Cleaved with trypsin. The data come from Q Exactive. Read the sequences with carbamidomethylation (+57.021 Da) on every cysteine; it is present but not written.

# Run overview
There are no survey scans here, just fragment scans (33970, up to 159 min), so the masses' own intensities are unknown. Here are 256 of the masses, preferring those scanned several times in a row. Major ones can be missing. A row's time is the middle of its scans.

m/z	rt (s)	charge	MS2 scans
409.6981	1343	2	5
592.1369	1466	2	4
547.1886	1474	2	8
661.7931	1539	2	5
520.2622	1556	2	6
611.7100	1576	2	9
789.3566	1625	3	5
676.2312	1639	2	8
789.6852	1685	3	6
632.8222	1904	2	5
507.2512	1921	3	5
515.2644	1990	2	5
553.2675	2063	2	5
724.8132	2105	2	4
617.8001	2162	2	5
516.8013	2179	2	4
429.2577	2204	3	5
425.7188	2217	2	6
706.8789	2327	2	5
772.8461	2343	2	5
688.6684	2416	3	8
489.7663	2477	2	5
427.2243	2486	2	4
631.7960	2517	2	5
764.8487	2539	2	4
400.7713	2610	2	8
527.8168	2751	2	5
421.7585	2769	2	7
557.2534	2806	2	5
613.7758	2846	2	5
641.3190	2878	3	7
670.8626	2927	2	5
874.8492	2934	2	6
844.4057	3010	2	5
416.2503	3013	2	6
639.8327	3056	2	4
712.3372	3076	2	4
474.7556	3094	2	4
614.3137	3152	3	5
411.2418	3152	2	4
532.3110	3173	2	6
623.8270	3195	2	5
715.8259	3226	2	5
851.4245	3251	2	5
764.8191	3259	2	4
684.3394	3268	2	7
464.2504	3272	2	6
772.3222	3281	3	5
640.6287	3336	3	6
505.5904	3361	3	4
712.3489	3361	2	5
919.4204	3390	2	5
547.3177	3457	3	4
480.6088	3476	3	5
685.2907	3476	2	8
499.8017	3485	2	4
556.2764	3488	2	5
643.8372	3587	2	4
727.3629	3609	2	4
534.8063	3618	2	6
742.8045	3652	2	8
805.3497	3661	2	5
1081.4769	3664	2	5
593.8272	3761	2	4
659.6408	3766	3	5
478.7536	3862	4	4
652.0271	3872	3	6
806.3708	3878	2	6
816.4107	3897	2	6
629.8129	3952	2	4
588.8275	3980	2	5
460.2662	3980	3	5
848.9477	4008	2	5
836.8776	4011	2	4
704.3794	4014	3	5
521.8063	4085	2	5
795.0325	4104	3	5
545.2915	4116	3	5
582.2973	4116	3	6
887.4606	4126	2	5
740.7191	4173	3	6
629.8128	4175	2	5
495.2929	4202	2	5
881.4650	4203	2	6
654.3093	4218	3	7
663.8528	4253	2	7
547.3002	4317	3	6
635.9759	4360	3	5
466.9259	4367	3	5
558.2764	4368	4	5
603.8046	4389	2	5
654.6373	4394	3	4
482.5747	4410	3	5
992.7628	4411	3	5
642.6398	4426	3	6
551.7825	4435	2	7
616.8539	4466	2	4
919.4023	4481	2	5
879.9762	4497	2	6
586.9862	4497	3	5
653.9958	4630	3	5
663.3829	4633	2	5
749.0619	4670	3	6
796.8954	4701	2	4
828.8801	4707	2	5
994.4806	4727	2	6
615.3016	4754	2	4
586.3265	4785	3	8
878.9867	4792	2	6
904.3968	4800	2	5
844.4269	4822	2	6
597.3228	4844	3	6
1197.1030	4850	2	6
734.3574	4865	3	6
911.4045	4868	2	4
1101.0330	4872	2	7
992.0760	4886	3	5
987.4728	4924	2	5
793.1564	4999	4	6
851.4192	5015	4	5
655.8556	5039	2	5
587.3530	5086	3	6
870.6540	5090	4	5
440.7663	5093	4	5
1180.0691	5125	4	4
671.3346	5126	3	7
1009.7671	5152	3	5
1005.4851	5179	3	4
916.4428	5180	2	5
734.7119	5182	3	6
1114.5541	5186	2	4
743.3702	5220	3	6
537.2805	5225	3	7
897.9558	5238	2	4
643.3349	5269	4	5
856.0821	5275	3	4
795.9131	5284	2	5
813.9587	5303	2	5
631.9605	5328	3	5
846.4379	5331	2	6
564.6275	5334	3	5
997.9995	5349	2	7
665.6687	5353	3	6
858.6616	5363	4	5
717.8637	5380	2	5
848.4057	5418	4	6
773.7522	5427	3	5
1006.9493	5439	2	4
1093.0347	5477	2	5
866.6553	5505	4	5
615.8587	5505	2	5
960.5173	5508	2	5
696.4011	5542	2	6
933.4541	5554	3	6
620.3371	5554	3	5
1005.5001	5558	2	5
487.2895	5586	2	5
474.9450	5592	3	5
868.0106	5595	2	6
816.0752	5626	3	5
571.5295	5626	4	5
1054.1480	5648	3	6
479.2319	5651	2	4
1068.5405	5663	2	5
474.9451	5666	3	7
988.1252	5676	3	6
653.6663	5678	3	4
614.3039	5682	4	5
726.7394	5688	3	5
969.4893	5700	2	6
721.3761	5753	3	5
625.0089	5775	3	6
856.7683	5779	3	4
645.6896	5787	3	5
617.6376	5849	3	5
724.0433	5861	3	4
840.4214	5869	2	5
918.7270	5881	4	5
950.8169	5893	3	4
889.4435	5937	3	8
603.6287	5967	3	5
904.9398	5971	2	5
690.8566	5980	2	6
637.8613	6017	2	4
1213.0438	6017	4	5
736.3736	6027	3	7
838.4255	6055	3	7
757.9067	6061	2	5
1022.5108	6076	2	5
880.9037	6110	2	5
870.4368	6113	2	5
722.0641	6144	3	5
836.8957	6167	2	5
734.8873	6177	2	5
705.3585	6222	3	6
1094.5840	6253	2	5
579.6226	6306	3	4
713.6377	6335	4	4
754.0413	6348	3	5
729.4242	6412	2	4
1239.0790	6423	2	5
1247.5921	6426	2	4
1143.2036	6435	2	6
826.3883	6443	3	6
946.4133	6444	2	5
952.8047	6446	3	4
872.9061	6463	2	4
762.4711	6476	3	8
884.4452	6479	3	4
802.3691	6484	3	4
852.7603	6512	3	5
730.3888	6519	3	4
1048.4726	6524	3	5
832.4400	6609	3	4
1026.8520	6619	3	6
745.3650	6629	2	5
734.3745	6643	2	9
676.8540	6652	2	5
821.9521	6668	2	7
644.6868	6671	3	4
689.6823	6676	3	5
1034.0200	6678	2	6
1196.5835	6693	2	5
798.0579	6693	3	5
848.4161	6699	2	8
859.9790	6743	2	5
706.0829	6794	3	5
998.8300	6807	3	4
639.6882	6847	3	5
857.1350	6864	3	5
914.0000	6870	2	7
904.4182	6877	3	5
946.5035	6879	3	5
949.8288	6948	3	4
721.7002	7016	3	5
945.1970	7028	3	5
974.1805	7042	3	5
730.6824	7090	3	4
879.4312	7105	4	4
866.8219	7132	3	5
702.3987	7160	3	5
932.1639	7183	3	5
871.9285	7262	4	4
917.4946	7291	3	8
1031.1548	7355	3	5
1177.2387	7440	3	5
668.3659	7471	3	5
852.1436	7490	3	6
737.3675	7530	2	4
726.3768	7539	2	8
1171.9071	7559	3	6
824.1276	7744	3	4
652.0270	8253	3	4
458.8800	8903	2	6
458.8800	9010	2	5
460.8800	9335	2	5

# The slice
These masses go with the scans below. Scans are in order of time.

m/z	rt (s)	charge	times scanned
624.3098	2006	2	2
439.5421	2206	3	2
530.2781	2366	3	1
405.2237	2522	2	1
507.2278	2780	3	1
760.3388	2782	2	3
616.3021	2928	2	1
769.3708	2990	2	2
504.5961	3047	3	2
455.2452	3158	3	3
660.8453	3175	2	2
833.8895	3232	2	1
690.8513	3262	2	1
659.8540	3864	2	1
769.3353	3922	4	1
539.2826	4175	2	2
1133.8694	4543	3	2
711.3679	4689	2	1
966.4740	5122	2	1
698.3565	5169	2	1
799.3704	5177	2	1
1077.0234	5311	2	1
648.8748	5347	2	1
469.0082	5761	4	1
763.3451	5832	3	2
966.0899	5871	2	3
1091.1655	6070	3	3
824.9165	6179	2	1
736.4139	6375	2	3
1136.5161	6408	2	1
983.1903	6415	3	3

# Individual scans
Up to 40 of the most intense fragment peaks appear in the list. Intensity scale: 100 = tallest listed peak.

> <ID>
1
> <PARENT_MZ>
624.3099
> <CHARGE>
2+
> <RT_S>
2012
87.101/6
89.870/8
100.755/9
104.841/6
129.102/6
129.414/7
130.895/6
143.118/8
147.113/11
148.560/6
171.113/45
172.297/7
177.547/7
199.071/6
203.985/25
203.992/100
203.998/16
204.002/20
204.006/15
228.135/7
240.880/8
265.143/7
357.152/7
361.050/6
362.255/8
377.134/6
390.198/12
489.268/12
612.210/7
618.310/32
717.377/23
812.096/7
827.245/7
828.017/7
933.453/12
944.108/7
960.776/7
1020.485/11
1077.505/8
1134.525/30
Potential peptides: {"IGGSSEVEVNEK": "very high, 99%"}
Peak identities: 129.10 (y(1)-H2O), 143.12 (a(2)), 147.11 (y(1)), 171.11 (b(2)), 228.14 (b(3)), 390.20 (y(3)), 489.27 (y(4)), 618.31 (y(5)), 717.38 (y(6)), 933.45 (y(8)), 1020.49 (y(9)), 1077.51 (y(10)), 1134.53 (y(11))

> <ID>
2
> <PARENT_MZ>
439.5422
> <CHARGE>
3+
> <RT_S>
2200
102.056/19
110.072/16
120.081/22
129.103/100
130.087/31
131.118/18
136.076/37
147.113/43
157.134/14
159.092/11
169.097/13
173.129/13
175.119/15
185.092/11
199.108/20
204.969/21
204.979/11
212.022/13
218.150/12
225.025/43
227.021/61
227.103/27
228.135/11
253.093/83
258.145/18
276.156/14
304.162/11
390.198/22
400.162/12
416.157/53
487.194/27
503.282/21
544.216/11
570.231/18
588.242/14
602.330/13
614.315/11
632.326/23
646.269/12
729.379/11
Potential peptides: {"DHYATPEINEK": "very high, 99%"}
Peak identities: 102.06 (E immonium), 110.07 (H immonium), 129.10 (y(1)-H2O), 130.09 (y(1)-NH3), 136.08 (Y immonium), 147.11 (y(1)), 199.11 (internal-TP), 227.10 (internal-PE), 228.14 (internal-IN), 253.09 (b(2)), 258.15 (y(2)-H2O), 276.16 (y(2)), 390.20 (y(3)), 416.16 (b(3)), 487.19 (b(4)), 503.28 (y(4)), 570.23 (b(5)-H2O), 588.24 (b(5)), 614.32 (y(5)-H2O), 632.33 (y(5)), 729.38 (y(6))

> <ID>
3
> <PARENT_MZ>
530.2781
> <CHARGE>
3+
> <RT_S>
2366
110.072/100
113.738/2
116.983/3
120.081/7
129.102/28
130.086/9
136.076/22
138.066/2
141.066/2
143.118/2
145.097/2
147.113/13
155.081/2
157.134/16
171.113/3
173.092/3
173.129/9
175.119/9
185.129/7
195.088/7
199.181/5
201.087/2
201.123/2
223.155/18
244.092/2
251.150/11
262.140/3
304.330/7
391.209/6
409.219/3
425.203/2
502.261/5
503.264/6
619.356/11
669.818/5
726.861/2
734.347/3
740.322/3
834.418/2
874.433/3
Potential peptides: {"HGLTPLHVATHYN(deam)K": "very high, 99%"}
Peak identities: 110.07 (H immonium), 129.10 (y(1)-H2O), 130.09 (y(1)-NH3), 136.08 (Y immonium), 143.12 (internal-GL-CO), 145.10 (internal-AT-CO), 147.11 (y(1)), 155.08 (internal-AT-H2O), 171.11 (internal-GL), 173.09 (internal-AT), 195.09 (b(2)), 223.16 (internal-LH-CO), 251.15 (internal-LH), 262.14 (y(2)), 391.21 (b(4)-H2O), 409.22 (b(4)), 425.20 (y(3)), 619.36 (b(6)), 734.35 (y(6))

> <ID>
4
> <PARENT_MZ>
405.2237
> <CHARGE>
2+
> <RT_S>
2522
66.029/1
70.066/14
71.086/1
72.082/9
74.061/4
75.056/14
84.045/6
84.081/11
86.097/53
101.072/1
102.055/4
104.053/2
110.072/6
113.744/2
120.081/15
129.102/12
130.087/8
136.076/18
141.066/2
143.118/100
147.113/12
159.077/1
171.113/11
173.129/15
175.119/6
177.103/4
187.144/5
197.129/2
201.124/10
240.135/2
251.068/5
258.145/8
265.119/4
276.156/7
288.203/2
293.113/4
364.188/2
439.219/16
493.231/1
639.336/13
Potential peptides: {"GISIYEK": "very high, 98%"}
Peak identities: 84.05 (E-H2O immonium), 84.08 (K-NH3 immonium), 86.10 (L/I immonium), 102.06 (E immonium), 129.10 (y(1)-H2O), 130.09 (y(1)-NH3), 136.08 (Y immonium), 143.12 (a(2)), 147.11 (y(1)), 171.11 (b(2)), 173.13 (internal-IS-CO), 201.12 (internal-IS), 240.14 (b(3)-H2O), 258.15 (b(3)), 265.12 (internal-YE-CO), 276.16 (y(2)), 293.11 (internal-YE), 364.19 (internal-SIY), 439.22 (y(3)), 493.23 (internal-SIYE), 639.34 (y(5))

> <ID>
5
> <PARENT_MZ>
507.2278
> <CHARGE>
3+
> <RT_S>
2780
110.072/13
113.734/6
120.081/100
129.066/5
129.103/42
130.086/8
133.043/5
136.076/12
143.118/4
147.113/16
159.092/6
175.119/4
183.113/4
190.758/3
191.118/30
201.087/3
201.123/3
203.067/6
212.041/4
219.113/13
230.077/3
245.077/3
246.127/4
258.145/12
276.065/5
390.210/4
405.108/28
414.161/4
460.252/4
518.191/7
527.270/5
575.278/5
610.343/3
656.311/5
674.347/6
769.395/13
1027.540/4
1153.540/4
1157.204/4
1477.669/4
Potential peptides: {"CDELQAEVDNAQK": "very high, 99%"}
Peak identities: 129.10 (y(1)-H2O), 130.09 (y(1)-NH3), 133.04 (a(1)), 147.11 (y(1)), 258.15 (y(2)-NH3), 276.07 (b(2)), 405.11 (b(3)), 460.25 (y(4)), 518.19 (b(4)), 575.28 (y(5)), 674.35 (y(6))

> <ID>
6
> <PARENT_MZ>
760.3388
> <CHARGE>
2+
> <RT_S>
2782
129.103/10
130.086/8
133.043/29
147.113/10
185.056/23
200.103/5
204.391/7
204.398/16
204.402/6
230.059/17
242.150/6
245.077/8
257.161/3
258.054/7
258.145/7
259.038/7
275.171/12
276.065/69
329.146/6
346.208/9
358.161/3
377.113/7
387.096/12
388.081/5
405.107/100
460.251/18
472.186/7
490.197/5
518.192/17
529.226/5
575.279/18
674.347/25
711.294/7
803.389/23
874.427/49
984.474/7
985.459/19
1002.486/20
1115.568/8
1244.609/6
The same neutral mass as scan 5, at another charge and at about the same time. Shared peaks include that scan's b(2), b(3), b(4), y(1), y(4), y(5) and y(6).
Potential peptides: {"CDELQAEVDNAQK": "very high, 99%"}
Peak identities: 129.10 (y(1)-H2O), 130.09 (y(1)-NH3), 133.04 (a(1)), 147.11 (y(1)), 200.10 (internal-QA), 242.15 (internal-LQ), 245.08 (internal-DE), 257.16 (y(2)-H2O), 258.05 (b(2)-H2O), 258.15 (y(2)-NH3), 275.17 (y(2)), 276.07 (b(2)), 329.15 (internal-QAE), 346.21 (y(3)), 358.16 (internal-DEL), 377.11 (a(3)), 387.10 (b(3)-H2O), 405.11 (b(3)), 460.25 (y(4)), 490.20 (a(4)), 518.19 (b(4)), 575.28 (y(5)), 674.35 (y(6)), 803.39 (y(7)), 874.43 (y(8)), 984.47 (y(9)-H2O), 985.46 (y(9)-NH3), 1002.49 (y(9)), 1115.57 (y(10)), 1244.61 (y(11))

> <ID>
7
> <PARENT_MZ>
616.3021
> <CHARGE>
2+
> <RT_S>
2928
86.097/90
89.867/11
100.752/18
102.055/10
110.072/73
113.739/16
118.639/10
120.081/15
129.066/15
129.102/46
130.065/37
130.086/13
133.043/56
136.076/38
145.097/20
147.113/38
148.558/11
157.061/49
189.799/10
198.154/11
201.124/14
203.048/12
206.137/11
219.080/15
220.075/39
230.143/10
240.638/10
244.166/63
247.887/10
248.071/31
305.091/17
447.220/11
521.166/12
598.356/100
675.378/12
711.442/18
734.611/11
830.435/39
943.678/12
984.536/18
Potential peptides: {"CSGTDIPGSLPK": "high, 90%"}
Peak identities: 86.10 (L/I immonium), 129.10 (y(1)-H2O), 130.09 (y(1)-NH3), 133.04 (a(1)), 147.11 (y(1)), 201.12 (internal-SL), 220.08 (a(2)), 244.17 (y(2)), 248.07 (b(2)), 305.09 (b(3)), 521.17 (b(5)), 598.36 (y(6)), 711.44 (y(7)), 984.54 (y(10))

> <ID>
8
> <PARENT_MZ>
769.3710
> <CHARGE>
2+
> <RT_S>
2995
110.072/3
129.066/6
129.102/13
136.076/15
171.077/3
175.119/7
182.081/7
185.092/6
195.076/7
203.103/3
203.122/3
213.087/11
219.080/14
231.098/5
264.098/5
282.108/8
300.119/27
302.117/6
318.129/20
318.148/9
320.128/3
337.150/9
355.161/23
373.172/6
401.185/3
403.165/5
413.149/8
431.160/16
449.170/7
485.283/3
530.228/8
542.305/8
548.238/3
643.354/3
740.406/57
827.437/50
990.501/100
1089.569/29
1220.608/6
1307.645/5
Potential peptides: {"ETSMVYSPTGPVNR": "very high, 99%"}
Peak identities: 136.08 (Y immonium), 175.12 (y(1)), 185.09 (internal-SP), 203.10 (a(2)), 213.09 (b(2)-H2O), 219.08 (internal-SM), 231.10 (b(2)), 300.12 (b(3)-H2O), 302.12 (internal-TSM-H2O), 318.13 (b(3)), 318.15 (internal-SMV), 320.13 (internal-TSM), 431.16 (b(4)-H2O), 449.17 (b(4)), 485.28 (y(4)), 530.23 (b(5)-H2O), 542.31 (y(5)), 548.24 (b(5)), 643.35 (y(6)), 740.41 (y(7)), 827.44 (y(8)), 990.50 (y(9)), 1089.57 (y(10)), 1220.61 (y(11)), 1307.65 (y(12))

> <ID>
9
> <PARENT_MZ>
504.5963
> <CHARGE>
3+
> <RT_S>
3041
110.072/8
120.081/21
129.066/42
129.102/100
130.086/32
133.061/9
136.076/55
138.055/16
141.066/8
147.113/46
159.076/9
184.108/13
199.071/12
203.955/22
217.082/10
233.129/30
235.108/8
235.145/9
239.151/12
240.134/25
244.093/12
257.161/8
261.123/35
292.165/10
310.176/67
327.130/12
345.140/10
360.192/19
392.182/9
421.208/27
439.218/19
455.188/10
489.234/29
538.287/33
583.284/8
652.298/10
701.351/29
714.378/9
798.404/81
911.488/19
Potential peptides: {"AGTDQKLPYVEYK": "very high, 99%"}
Peak identities: 129.07 (b(2)), 129.10 (y(1)-H2O), 130.09 (y(1)-NH3), 136.08 (Y immonium), 141.07 (internal-GT-H2O), 147.11 (y(1)), 159.08 (internal-GT), 199.07 (internal-TD-H2O), 217.08 (internal-TD), 233.13 (internal-PY-CO), 244.09 (internal-DQ), 257.16 (internal-QK), 261.12 (internal-PY), 292.17 (y(2)-H2O), 310.18 (y(2)), 327.13 (b(4)-H2O), 345.14 (b(4)), 360.19 (internal-PYV), 392.18 (internal-YVE), 421.21 (y(3)-H2O), 439.22 (y(3)), 455.19 (b(5)-H2O), 489.23 (internal-PYVE), 538.29 (y(4)), 583.28 (b(6)-H2O), 652.30 (internal-PYVEY), 701.35 (y(5)), 714.38 (b(7)), 798.40 (y(6)), 911.49 (y(7))

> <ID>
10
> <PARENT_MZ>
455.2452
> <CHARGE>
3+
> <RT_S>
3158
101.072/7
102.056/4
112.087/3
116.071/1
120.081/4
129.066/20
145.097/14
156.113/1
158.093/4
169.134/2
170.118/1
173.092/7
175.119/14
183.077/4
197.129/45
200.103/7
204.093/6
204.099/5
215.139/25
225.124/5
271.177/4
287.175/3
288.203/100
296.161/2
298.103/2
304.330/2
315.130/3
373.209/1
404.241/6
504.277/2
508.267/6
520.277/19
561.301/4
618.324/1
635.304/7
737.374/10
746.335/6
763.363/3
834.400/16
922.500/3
Potential peptides: {"QAIYVGIEDSLR": "low, 50%", "TKFEEQIAEIR": "very low, 25%"}
Peak identities (first sequence): 101.07 (a(1)), 102.06 (E immonium), 112.09 (R-NH3 immonium), 158.09 (y(1)-NH3), 175.12 (y(1)), 183.08 (b(2)-NH3), 200.10 (b(2)), 271.18 (y(2)-NH3), 288.20 (y(2)), 296.16 (b(3)-NH3), 618.32 (y(11)(2+))

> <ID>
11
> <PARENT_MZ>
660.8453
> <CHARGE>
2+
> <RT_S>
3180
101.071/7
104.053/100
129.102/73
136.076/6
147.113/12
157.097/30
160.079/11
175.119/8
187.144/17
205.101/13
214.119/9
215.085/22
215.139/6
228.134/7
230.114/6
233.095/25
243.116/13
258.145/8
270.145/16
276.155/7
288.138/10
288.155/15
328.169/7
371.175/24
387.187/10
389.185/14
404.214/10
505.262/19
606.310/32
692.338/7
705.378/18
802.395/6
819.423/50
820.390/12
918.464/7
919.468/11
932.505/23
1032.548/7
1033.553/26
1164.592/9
Potential peptides: {"GVMTINVTTQEK": "very high, 99%"}
Peak identities: 101.07 (Q immonium), 104.05 (M immonium), 129.10 (a(2)), 147.11 (y(1)), 157.10 (b(2)), 187.14 (internal-TI-CO), 205.10 (internal-MT-CO), 214.12 (internal-NV), 215.09 (internal-MT-H2O), 215.14 (internal-TI), 228.13 (internal-IN), 230.11 (internal-TQ), 233.10 (internal-MT), 258.15 (y(2)-H2O), 276.16 (y(2)), 288.14 (b(3)), 371.18 (b(4)-H2O), 387.19 (y(3)-NH3), 389.19 (b(4)), 404.21 (y(3)), 505.26 (y(4)), 606.31 (y(5)), 705.38 (y(6)), 802.40 (y(7)-NH3), 819.42 (y(7)), 932.51 (y(8)), 1033.55 (y(9)), 1164.59 (y(10))

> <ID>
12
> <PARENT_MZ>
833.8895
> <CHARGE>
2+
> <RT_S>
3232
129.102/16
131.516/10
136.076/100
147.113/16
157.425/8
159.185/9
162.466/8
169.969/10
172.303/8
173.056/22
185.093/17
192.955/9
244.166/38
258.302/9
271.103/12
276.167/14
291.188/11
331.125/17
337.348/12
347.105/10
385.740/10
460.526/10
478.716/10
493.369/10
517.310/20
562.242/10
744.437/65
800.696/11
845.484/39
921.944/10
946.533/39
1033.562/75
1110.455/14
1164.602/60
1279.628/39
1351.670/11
Potential peptides: {"GDGSADMSTTGGILQTR": "very high, 99%"}
Peak identities: 173.06 (b(2)), 276.17 (y(2)), 331.13 (internal-DGSA), 517.31 (y(4)), 744.44 (y(7)), 845.48 (y(8)), 946.53 (y(9)), 1033.56 (y(10)), 1164.60 (y(11)), 1279.63 (y(12))

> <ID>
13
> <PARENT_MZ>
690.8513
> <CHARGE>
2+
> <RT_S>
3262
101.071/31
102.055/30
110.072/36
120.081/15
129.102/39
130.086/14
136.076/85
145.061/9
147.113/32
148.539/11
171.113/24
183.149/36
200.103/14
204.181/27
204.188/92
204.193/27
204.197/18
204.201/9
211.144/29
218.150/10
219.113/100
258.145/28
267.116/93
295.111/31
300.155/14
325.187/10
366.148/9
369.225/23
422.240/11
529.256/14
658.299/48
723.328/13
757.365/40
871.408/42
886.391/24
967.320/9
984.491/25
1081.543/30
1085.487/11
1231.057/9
Potential peptides: {"LGEPLNVECPPR": "very high, 99%"}
Peak identities: 102.06 (E immonium), 171.11 (b(2)), 300.16 (b(3)), 325.19 (internal-PLN), 369.23 (y(3)), 529.26 (y(4)), 658.30 (y(5)), 757.37 (y(6)), 871.41 (y(7)), 984.49 (y(8)), 1081.54 (y(9))

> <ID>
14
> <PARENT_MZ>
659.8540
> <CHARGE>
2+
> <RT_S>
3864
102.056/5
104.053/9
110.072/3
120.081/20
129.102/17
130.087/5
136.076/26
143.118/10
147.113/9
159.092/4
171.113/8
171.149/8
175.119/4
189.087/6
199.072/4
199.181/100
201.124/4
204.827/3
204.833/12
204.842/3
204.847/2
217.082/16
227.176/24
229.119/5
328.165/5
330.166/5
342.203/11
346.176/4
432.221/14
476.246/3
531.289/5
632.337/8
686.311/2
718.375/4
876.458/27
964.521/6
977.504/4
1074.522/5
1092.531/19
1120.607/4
Potential peptides: {"LIDTPFTVNGNK": "very high, 99%"}
Peak identities: 120.08 (F immonium), 129.10 (y(1)-H2O), 130.09 (y(1)-NH3), 147.11 (y(1)), 189.09 (internal-DT-CO), 199.07 (internal-DT-H2O), 199.18 (a(2)), 201.12 (internal-TV), 217.08 (internal-DT), 227.18 (b(2)), 229.12 (internal-ID), 328.17 (internal-TPF-H2O), 330.17 (internal-IDT), 342.20 (b(3)), 346.18 (internal-TPF), 432.22 (y(4)), 531.29 (y(5)), 632.34 (y(6)), 876.46 (y(8)), 977.50 (y(9)), 1074.52 (y(10)-H2O), 1092.53 (y(10))

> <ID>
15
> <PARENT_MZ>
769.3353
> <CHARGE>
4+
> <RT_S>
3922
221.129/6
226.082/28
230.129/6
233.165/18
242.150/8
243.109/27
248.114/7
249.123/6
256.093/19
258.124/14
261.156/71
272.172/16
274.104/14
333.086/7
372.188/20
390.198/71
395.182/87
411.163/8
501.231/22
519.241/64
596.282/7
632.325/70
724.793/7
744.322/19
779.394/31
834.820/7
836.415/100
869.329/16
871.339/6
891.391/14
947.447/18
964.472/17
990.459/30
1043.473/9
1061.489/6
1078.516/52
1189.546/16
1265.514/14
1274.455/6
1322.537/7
Potential peptides: {"AWHPDHFVCDGCGESLQNQGFIEEGGK": "very high, 99%"}
Peak identities: 230.13 (a(2)), 242.15 (internal-LQ), 243.11 (internal-QN), 256.09 (internal-GES-H2O), 258.12 (b(2)), 261.16 (y(3)), 274.10 (internal-GES), 333.09 (internal-CDG), 372.19 (y(4)-H2O), 390.20 (y(4)), 395.18 (b(3)), 501.23 (y(5)-H2O), 519.24 (y(5)), 596.28 (internal-PDHFV), 632.33 (y(6)), 744.32 (b(6)), 779.39 (y(7)), 834.82 (b(14)(2+)), 836.42 (y(8)), 869.33 (b(15)-H2O(2+)), 891.39 (b(7)), 947.45 (y(9)-NH3), 964.47 (y(9)), 990.46 (b(8)), 1061.49 (y(10)-NH3), 1078.52 (y(10)), 1189.55 (y(11)-NH3), 1265.51 (b(10)), 1322.54 (b(11))

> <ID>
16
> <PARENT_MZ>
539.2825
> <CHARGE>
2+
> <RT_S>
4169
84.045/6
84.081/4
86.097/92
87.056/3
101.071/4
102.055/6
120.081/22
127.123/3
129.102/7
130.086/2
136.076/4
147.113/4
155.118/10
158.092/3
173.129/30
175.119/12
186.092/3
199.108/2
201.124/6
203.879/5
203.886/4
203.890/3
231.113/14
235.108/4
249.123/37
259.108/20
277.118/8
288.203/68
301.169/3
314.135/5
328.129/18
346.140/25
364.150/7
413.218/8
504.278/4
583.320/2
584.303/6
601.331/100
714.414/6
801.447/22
Potential peptides: {"EFSIPTDLR": "very high, 99%"}
Peak identities: 84.05 (E-H2O immonium), 86.10 (L/I immonium), 102.06 (a(1)), 120.08 (F immonium), 158.09 (y(1)-NH3), 173.13 (internal-SI-CO), 175.12 (y(1)), 199.11 (internal-PT), 201.12 (internal-SI), 235.11 (internal-FS), 249.12 (a(2)), 259.11 (b(2)-H2O), 277.12 (b(2)), 288.20 (y(2)), 301.17 (y(5)(2+)), 314.14 (internal-PTD), 346.14 (b(3)-H2O), 364.15 (b(3)), 504.28 (y(4)), 583.32 (y(5)-H2O), 584.30 (y(5)-NH3), 601.33 (y(5)), 714.41 (y(6)), 801.45 (y(7))

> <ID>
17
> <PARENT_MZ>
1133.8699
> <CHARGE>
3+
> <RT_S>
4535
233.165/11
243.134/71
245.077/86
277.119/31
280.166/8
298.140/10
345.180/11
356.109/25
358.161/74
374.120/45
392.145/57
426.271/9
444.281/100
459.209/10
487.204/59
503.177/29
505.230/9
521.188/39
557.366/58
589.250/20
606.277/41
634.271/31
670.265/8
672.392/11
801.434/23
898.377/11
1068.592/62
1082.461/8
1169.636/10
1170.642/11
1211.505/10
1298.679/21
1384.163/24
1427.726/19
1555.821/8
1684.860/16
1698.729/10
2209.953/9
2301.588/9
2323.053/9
Potential peptides: {"IEDEFPSPAEENELDEKEETPAVEDLPTVK": "high, 90%"}
Peak identities: 243.13 (b(2)), 245.08 (internal-ED), 277.12 (internal-EF), 298.14 (internal-PAE), 356.11 (internal-EDE-H2O), 358.16 (b(3)), 374.12 (internal-EDE), 392.15 (internal-DEF), 426.27 (y(4)-H2O), 444.28 (y(4)), 459.21 (a(4)), 487.20 (b(4)), 521.19 (internal-EDEF), 557.37 (y(5)), 606.28 (a(5)), 634.27 (b(5)), 670.27 (internal-PAEENE), 672.39 (y(6)), 801.43 (y(7)), 1068.59 (y(10)), 1169.64 (y(11)), 1170.64 (y(11) iso1), 1298.68 (y(12)), 1427.73 (y(13)), 1555.82 (y(14)), 1684.86 (y(15))

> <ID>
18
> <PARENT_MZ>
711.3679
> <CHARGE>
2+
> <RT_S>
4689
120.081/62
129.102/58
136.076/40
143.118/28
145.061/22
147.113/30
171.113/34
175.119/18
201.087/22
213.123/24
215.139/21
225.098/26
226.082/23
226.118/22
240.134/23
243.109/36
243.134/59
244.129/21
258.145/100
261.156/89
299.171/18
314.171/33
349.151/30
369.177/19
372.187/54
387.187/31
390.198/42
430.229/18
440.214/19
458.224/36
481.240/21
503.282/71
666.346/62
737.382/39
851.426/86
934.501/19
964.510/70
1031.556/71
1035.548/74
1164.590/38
Potential peptides: {"SGLEALNAYLENK": "very high, 99%"}
Peak identities: 129.10 (y(1)-H2O), 136.08 (Y immonium), 143.12 (internal-GL-CO), 145.06 (b(2)), 147.11 (y(1)), 171.11 (internal-GL), 201.09 (internal-EA), 215.14 (internal-LE-CO), 240.13 (b(3)-H2O), 243.13 (internal-LE), 244.13 (y(2)-NH3), 258.15 (b(3)), 261.16 (y(2)), 299.17 (internal-ALN), 314.17 (internal-LEA), 349.15 (internal-NAY), 369.18 (b(4)-H2O), 372.19 (y(3)-H2O), 387.19 (b(4)), 390.20 (y(3)), 430.23 (a(5)), 440.21 (b(5)-H2O), 458.22 (b(5)), 503.28 (y(4)), 666.35 (y(5)), 737.38 (y(6)), 851.43 (y(7)), 964.51 (y(8)), 1035.55 (y(9)), 1164.59 (y(10))

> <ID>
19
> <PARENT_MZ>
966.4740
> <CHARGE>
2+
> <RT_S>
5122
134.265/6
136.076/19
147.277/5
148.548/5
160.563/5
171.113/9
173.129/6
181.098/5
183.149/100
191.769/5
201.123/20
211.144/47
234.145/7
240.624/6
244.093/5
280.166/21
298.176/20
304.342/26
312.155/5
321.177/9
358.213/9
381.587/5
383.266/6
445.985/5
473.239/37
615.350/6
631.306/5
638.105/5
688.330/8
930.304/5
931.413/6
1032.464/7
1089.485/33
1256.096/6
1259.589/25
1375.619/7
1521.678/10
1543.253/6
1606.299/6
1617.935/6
Potential peptides: {"LSPIFDGLGTENGFYSSK": "very high, 99%"}
Peak identities: 136.08 (Y immonium), 173.13 (a(2)), 201.12 (b(2)), 234.15 (y(2)), 280.17 (b(3)-H2O), 298.18 (b(3)), 321.18 (y(3)), 358.21 (internal-PIF), 473.24 (internal-PIFD), 631.31 (y(5)), 688.33 (y(6)), 931.41 (y(8)), 1032.46 (y(9)), 1089.49 (y(10)), 1259.59 (y(12)), 1521.68 (y(14))

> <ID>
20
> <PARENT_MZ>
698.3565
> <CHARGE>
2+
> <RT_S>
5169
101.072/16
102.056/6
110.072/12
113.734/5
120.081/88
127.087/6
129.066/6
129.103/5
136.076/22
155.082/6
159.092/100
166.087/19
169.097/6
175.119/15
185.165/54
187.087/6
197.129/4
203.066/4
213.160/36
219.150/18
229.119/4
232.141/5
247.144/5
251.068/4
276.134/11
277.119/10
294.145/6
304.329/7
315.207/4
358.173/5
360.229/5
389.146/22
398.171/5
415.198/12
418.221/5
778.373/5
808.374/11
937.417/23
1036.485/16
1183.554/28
Potential peptides: {"IVFVEENFWGR": "very high, 99%"}
Peak identities: 102.06 (E immonium), 120.08 (F immonium), 159.09 (W immonium), 175.12 (y(1)), 185.17 (a(2)), 213.16 (b(2)), 219.15 (internal-VF-CO), 229.12 (internal-VE), 232.14 (y(2)), 247.14 (internal-VF), 360.23 (b(3)), 418.22 (y(3)), 808.37 (y(6)), 937.42 (y(7)), 1036.49 (y(8)), 1183.55 (y(9))

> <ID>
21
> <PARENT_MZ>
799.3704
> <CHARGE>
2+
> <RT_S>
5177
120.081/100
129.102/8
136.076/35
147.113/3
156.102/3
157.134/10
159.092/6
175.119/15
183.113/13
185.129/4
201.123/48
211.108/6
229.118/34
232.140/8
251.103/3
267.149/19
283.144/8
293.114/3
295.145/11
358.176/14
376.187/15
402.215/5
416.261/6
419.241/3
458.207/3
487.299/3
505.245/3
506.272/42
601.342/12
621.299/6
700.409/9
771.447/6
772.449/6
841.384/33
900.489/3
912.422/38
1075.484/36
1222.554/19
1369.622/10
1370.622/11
Potential peptides: {"EVFFYAGYDSPFR": "very high, 99%"}
Peak identities: 120.08 (F immonium), 136.08 (Y immonium), 175.12 (y(1)), 201.12 (a(2)), 211.11 (b(2)-H2O), 229.12 (b(2)), 267.15 (internal-FF-CO), 295.15 (internal-FF), 358.18 (b(3)-H2O), 376.19 (b(3)), 402.22 (y(3)-NH3), 419.24 (y(3)), 458.21 (internal-FFY), 505.25 (b(4)-H2O), 506.27 (y(4)), 621.30 (y(5)), 841.38 (y(7)), 912.42 (y(8)), 1075.48 (y(9)), 1222.55 (y(10)), 1369.62 (y(11)), 1370.62 (y(11) iso1)

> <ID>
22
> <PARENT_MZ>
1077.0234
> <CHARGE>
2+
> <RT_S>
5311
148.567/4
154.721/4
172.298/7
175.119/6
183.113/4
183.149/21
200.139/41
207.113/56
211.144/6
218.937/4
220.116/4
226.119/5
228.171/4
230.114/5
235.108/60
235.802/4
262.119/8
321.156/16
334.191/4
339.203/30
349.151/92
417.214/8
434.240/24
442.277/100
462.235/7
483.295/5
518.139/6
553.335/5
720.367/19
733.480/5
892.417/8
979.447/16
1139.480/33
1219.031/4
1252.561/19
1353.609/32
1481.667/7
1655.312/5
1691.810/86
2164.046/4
Potential peptides: {"SFNIPLQTLCSGDYDGPLR": "very high, 99%"}
Peak identities: 175.12 (y(1)), 183.15 (internal-IP-CO), 207.11 (a(2)), 211.14 (internal-IP), 230.11 (internal-QT), 235.11 (b(2)), 262.12 (internal-FN), 321.16 (a(3)), 339.20 (internal-PLQ), 349.15 (b(3)), 434.24 (a(4)), 442.28 (y(4)), 462.24 (b(4)), 553.34 (internal-PLQTL), 720.37 (y(6)), 892.42 (y(8)), 979.45 (y(9)), 1139.48 (y(10)), 1252.56 (y(11)), 1353.61 (y(12)), 1481.67 (y(13)), 1691.81 (y(15))

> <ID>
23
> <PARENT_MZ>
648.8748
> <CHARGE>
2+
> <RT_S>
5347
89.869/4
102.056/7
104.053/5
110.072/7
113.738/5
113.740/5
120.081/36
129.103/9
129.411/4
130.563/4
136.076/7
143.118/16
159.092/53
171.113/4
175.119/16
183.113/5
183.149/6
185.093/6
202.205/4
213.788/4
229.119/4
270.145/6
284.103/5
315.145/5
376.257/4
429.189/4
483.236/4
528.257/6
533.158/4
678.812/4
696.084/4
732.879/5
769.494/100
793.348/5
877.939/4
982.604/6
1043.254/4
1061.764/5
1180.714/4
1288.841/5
Potential peptides: {"AGWNVPIGTLLR": "low, 55%"}
Peak identities: 143.12 (internal-IG-CO), 159.09 (W immonium), 171.11 (internal-IG), 175.12 (y(1)), 315.15 (b(3)), 429.19 (b(4)), 528.26 (b(5)), 769.49 (y(7)), 982.60 (y(9))

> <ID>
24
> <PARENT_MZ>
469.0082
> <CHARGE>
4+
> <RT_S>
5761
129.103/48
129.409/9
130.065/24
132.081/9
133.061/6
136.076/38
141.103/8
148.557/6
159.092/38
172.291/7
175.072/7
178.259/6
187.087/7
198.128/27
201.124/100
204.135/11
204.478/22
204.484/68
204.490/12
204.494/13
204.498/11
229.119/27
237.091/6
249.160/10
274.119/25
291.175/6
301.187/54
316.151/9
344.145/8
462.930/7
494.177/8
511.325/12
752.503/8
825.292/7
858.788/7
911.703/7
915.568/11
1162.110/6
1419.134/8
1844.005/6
Potential peptides: {"DIDWLSDIYLKPLPGK": "high, 90%"}
Peak identities: 129.10 (y(1)-H2O), 136.08 (Y immonium), 159.09 (W immonium), 201.12 (a(2)), 204.14 (y(2)), 229.12 (b(2)), 301.19 (y(3)), 316.15 (a(3)), 344.15 (b(3)), 511.33 (y(5)), 752.50 (y(7)), 915.57 (y(8))

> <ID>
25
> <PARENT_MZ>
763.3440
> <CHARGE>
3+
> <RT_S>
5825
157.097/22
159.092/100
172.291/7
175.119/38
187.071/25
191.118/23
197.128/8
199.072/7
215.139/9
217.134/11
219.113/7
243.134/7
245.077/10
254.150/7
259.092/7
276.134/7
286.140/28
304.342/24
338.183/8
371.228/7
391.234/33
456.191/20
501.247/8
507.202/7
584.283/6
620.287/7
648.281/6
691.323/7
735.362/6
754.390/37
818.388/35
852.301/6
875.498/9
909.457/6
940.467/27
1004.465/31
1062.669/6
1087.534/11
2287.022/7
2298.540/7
Potential peptides: {"AFQCLAEESTFWGLM(ox)YYR": "very high, 99%"}
Peak identities: 159.09 (W immonium), 175.12 (y(1)), 191.12 (a(2)), 219.11 (b(2)), 259.09 (internal-EE), 276.13 (internal-FQ), 338.18 (y(2)), 501.25 (y(3)), 507.20 (b(4)), 584.28 (y(4)-CH4SO), 620.29 (b(5)), 648.28 (y(4)), 691.32 (b(6)), 754.39 (y(6)-CH4SO), 818.39 (y(6)), 940.47 (y(7)-CH4SO), 1004.47 (y(7)), 1087.53 (y(8)-CH4SO)

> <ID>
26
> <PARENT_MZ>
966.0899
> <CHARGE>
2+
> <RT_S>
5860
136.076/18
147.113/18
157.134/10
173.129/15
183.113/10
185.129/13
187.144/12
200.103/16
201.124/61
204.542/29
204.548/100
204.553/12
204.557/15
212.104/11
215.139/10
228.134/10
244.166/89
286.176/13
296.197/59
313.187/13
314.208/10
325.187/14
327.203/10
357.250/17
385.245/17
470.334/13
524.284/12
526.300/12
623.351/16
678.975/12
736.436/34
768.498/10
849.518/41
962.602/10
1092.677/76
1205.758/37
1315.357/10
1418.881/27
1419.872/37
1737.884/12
Potential peptides: no confident match

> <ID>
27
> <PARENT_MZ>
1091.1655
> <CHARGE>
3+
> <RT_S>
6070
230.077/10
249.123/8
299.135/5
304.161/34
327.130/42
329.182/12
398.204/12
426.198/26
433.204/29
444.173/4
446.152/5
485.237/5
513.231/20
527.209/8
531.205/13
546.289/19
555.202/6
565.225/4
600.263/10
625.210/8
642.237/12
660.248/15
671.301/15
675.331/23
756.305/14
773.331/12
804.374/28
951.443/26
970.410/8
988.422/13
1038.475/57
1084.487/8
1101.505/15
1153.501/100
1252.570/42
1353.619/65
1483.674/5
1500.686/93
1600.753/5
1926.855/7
Potential peptides: {"DVDNSELSQIASSPDNVFTVDSFEELEER": "very high, 99%"}
Peak identities: 230.08 (internal-DN), 249.12 (internal-FT), 304.16 (y(2)), 327.13 (internal-PDN), 329.18 (internal-LSQ), 426.20 (internal-PDNV), 433.20 (y(3)), 444.17 (b(4)), 446.15 (internal-DNSE), 531.21 (b(5)), 546.29 (y(4)), 642.24 (b(6)-H2O), 660.25 (b(6)), 675.33 (y(5)), 756.31 (b(7)-NH3), 773.33 (b(7)), 804.37 (y(6)), 951.44 (y(7)), 970.41 (b(9)-H2O), 988.42 (b(9)), 1038.48 (y(8)), 1084.49 (b(10)-NH3), 1101.51 (b(10)), 1153.50 (y(9)), 1252.57 (y(10)), 1353.62 (y(11)), 1500.69 (y(12))

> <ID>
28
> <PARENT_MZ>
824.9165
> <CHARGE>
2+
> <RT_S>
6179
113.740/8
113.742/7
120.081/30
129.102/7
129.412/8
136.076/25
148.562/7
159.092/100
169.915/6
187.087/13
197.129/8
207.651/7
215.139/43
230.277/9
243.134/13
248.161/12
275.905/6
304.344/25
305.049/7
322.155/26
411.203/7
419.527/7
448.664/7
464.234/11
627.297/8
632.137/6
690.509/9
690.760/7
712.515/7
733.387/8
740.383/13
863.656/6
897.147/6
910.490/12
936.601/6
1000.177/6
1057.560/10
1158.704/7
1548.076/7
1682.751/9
Potential peptides: {"EIWYFGLLYTDTK": "very high, 99%"}
Peak identities: 120.08 (F immonium), 129.10 (y(1)-H2O), 136.08 (Y immonium), 159.09 (W immonium), 215.14 (a(2)), 243.13 (b(2)), 248.16 (y(2)), 411.20 (b(3)-H2O), 464.23 (y(4)), 627.30 (y(5)), 740.38 (y(6)), 910.49 (y(8)), 1057.56 (y(9))

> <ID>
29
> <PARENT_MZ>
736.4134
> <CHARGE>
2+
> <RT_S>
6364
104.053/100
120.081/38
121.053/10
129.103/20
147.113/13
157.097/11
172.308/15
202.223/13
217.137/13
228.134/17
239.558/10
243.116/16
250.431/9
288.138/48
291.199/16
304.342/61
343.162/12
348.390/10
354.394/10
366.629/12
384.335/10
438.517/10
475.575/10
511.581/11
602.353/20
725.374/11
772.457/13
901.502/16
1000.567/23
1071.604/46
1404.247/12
Potential peptides: {"GVMLAVEAVVENLK": "very high, 99%"}
Peak identities: 104.05 (M immonium), 129.10 (a(2)), 147.11 (y(1)), 157.10 (b(2)), 228.13 (internal-NL), 288.14 (b(3)), 343.16 (internal-VEN), 602.35 (y(5)), 772.46 (y(7)), 901.50 (y(8)), 1000.57 (y(9)), 1071.60 (y(10))

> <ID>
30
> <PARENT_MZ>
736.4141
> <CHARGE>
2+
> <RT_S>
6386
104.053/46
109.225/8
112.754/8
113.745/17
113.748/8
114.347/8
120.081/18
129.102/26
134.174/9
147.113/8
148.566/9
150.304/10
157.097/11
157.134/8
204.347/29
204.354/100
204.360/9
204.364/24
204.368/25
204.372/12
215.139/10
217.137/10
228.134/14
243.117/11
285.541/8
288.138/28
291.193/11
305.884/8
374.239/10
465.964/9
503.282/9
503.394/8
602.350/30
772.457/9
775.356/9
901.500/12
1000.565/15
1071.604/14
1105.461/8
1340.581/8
Same precursor as scan 29 and at about the same time. Shared peaks include scan 29's b(2), b(3), y(1), y(5), y(7), y(8), y(9) and y(10).
Potential peptides: {"GVMLAVEAVVENLK": "very high, 99%"}
Peak identities: 104.05 (M immonium), 129.10 (a(2)), 147.11 (y(1)), 157.10 (b(2)), 288.14 (b(3)), 374.24 (y(3)), 503.28 (y(4)), 602.35 (y(5)), 772.46 (y(7)), 901.50 (y(8)), 1000.57 (y(9)), 1071.60 (y(10))

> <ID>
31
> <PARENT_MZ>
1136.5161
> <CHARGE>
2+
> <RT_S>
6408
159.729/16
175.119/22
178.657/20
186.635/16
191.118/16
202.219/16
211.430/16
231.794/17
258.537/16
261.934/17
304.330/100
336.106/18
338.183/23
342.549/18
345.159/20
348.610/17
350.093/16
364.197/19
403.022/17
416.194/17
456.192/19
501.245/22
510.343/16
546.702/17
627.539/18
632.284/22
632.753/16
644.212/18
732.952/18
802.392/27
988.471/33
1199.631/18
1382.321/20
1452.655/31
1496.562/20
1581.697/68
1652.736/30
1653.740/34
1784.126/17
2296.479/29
Relative to scan 25, the neutral mass is about 15.99 Da lighter. The peaks in common include that scan's y(1), y(2) and y(3). Moved by the same mass: scan 25's y(4) to 632.28, y(6) to 802.39, y(7) to 988.47.
Potential peptides: {"AFQCLAEESTFWGLMYYR": "very high, 99%"}
Peak identities: 175.12 (y(1)), 191.12 (a(2)), 338.18 (y(2)), 345.16 (internal-CLA), 501.25 (y(3)), 632.28 (y(4)), 802.39 (y(6)), 988.47 (y(7)), 1452.66 (y(11)), 1581.70 (y(12)), 1652.74 (y(13)), 1653.74 (y(13) iso1)

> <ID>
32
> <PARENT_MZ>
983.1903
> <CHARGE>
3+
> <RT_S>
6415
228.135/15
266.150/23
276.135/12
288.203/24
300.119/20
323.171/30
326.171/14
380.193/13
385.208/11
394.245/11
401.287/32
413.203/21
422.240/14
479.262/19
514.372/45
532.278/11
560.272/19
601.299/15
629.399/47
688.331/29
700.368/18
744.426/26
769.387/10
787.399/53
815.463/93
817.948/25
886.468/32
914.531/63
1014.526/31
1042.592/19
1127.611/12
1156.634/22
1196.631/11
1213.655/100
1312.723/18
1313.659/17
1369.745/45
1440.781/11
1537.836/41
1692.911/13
Potential peptides: {"SPDLFQVVQLEGPPAGVGNQVADDILIR": "very high, 99%"}
Peak identities: 228.14 (internal-QV), 266.15 (internal-PPA), 276.14 (internal-FQ), 288.20 (y(2)), 300.12 (b(3)), 323.17 (internal-GPPA), 326.17 (internal-PDL), 385.21 (a(4)), 401.29 (y(3)), 413.20 (b(4)), 422.24 (internal-PPAGV), 479.26 (internal-PPAGVG), 514.37 (y(4)), 532.28 (a(5)), 560.27 (b(5)), 601.30 (internal-PDLFQ), 629.40 (y(5)), 688.33 (b(6)), 700.37 (internal-PDLFQV), 744.43 (y(6)), 769.39 (b(7)-H2O), 787.40 (b(7)), 815.46 (y(7)), 817.95 (y(16)(2+)), 886.47 (b(8)), 914.53 (y(8)), 1014.53 (b(9)), 1042.59 (y(9)), 1127.61 (b(10)), 1156.63 (y(10)), 1196.63 (y(11)-NH3), 1213.66 (y(11)), 1312.72 (y(12)), 1369.75 (y(13)), 1440.78 (y(14)), 1537.84 (y(15))

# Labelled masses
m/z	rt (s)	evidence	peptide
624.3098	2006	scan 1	IGGSSEVEVNEK
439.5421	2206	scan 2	DHYATPEINEK
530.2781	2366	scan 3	HGLTPLHVATHYN(deam)K
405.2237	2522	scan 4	GISIYEK
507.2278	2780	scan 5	CDELQAEVDNAQK
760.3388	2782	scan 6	CDELQAEVDNAQK
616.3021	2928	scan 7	CSGTDIPGSLPK
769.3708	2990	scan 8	ETSMVYSPTGPVNR
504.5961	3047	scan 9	AGTDQKLPYVEYK
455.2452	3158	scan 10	QAIYVGIEDSLR (uncertain)
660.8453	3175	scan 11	GVMTINVTTQEK
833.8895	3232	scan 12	GDGSADMSTTGGILQTR
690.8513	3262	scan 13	LGEPLNVECPPR
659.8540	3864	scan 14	LIDTPFTVNGNK
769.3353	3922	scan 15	AWHPDHFVCDGCGESLQNQGFIEEGGK
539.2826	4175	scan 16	EFSIPTDLR
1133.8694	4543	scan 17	IEDEFPSPAEENELDEKEETPAVEDLPTVK
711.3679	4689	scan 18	SGLEALNAYLENK
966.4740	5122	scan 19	LSPIFDGLGTENGFYSSK
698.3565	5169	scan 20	IVFVEENFWGR
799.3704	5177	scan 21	EVFFYAGYDSPFR
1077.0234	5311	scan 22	SFNIPLQTLCSGDYDGPLR
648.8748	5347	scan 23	AGWNVPIGTLLR (uncertain)
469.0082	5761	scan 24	DIDWLSDIYLKPLPGK
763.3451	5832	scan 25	AFQCLAEESTFWGLM(ox)YYR
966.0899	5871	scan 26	unknown
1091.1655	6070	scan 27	DVDNSELSQIASSPDNVFTVDSFEELEER
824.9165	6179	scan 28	EIWYFGLLYTDTK
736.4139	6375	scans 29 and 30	GVMLAVEAVVENLK
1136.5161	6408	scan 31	AFQCLAEESTFWGLMYYR
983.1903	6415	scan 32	SPDLFQVVQLEGPPAGVGNQVADDILIR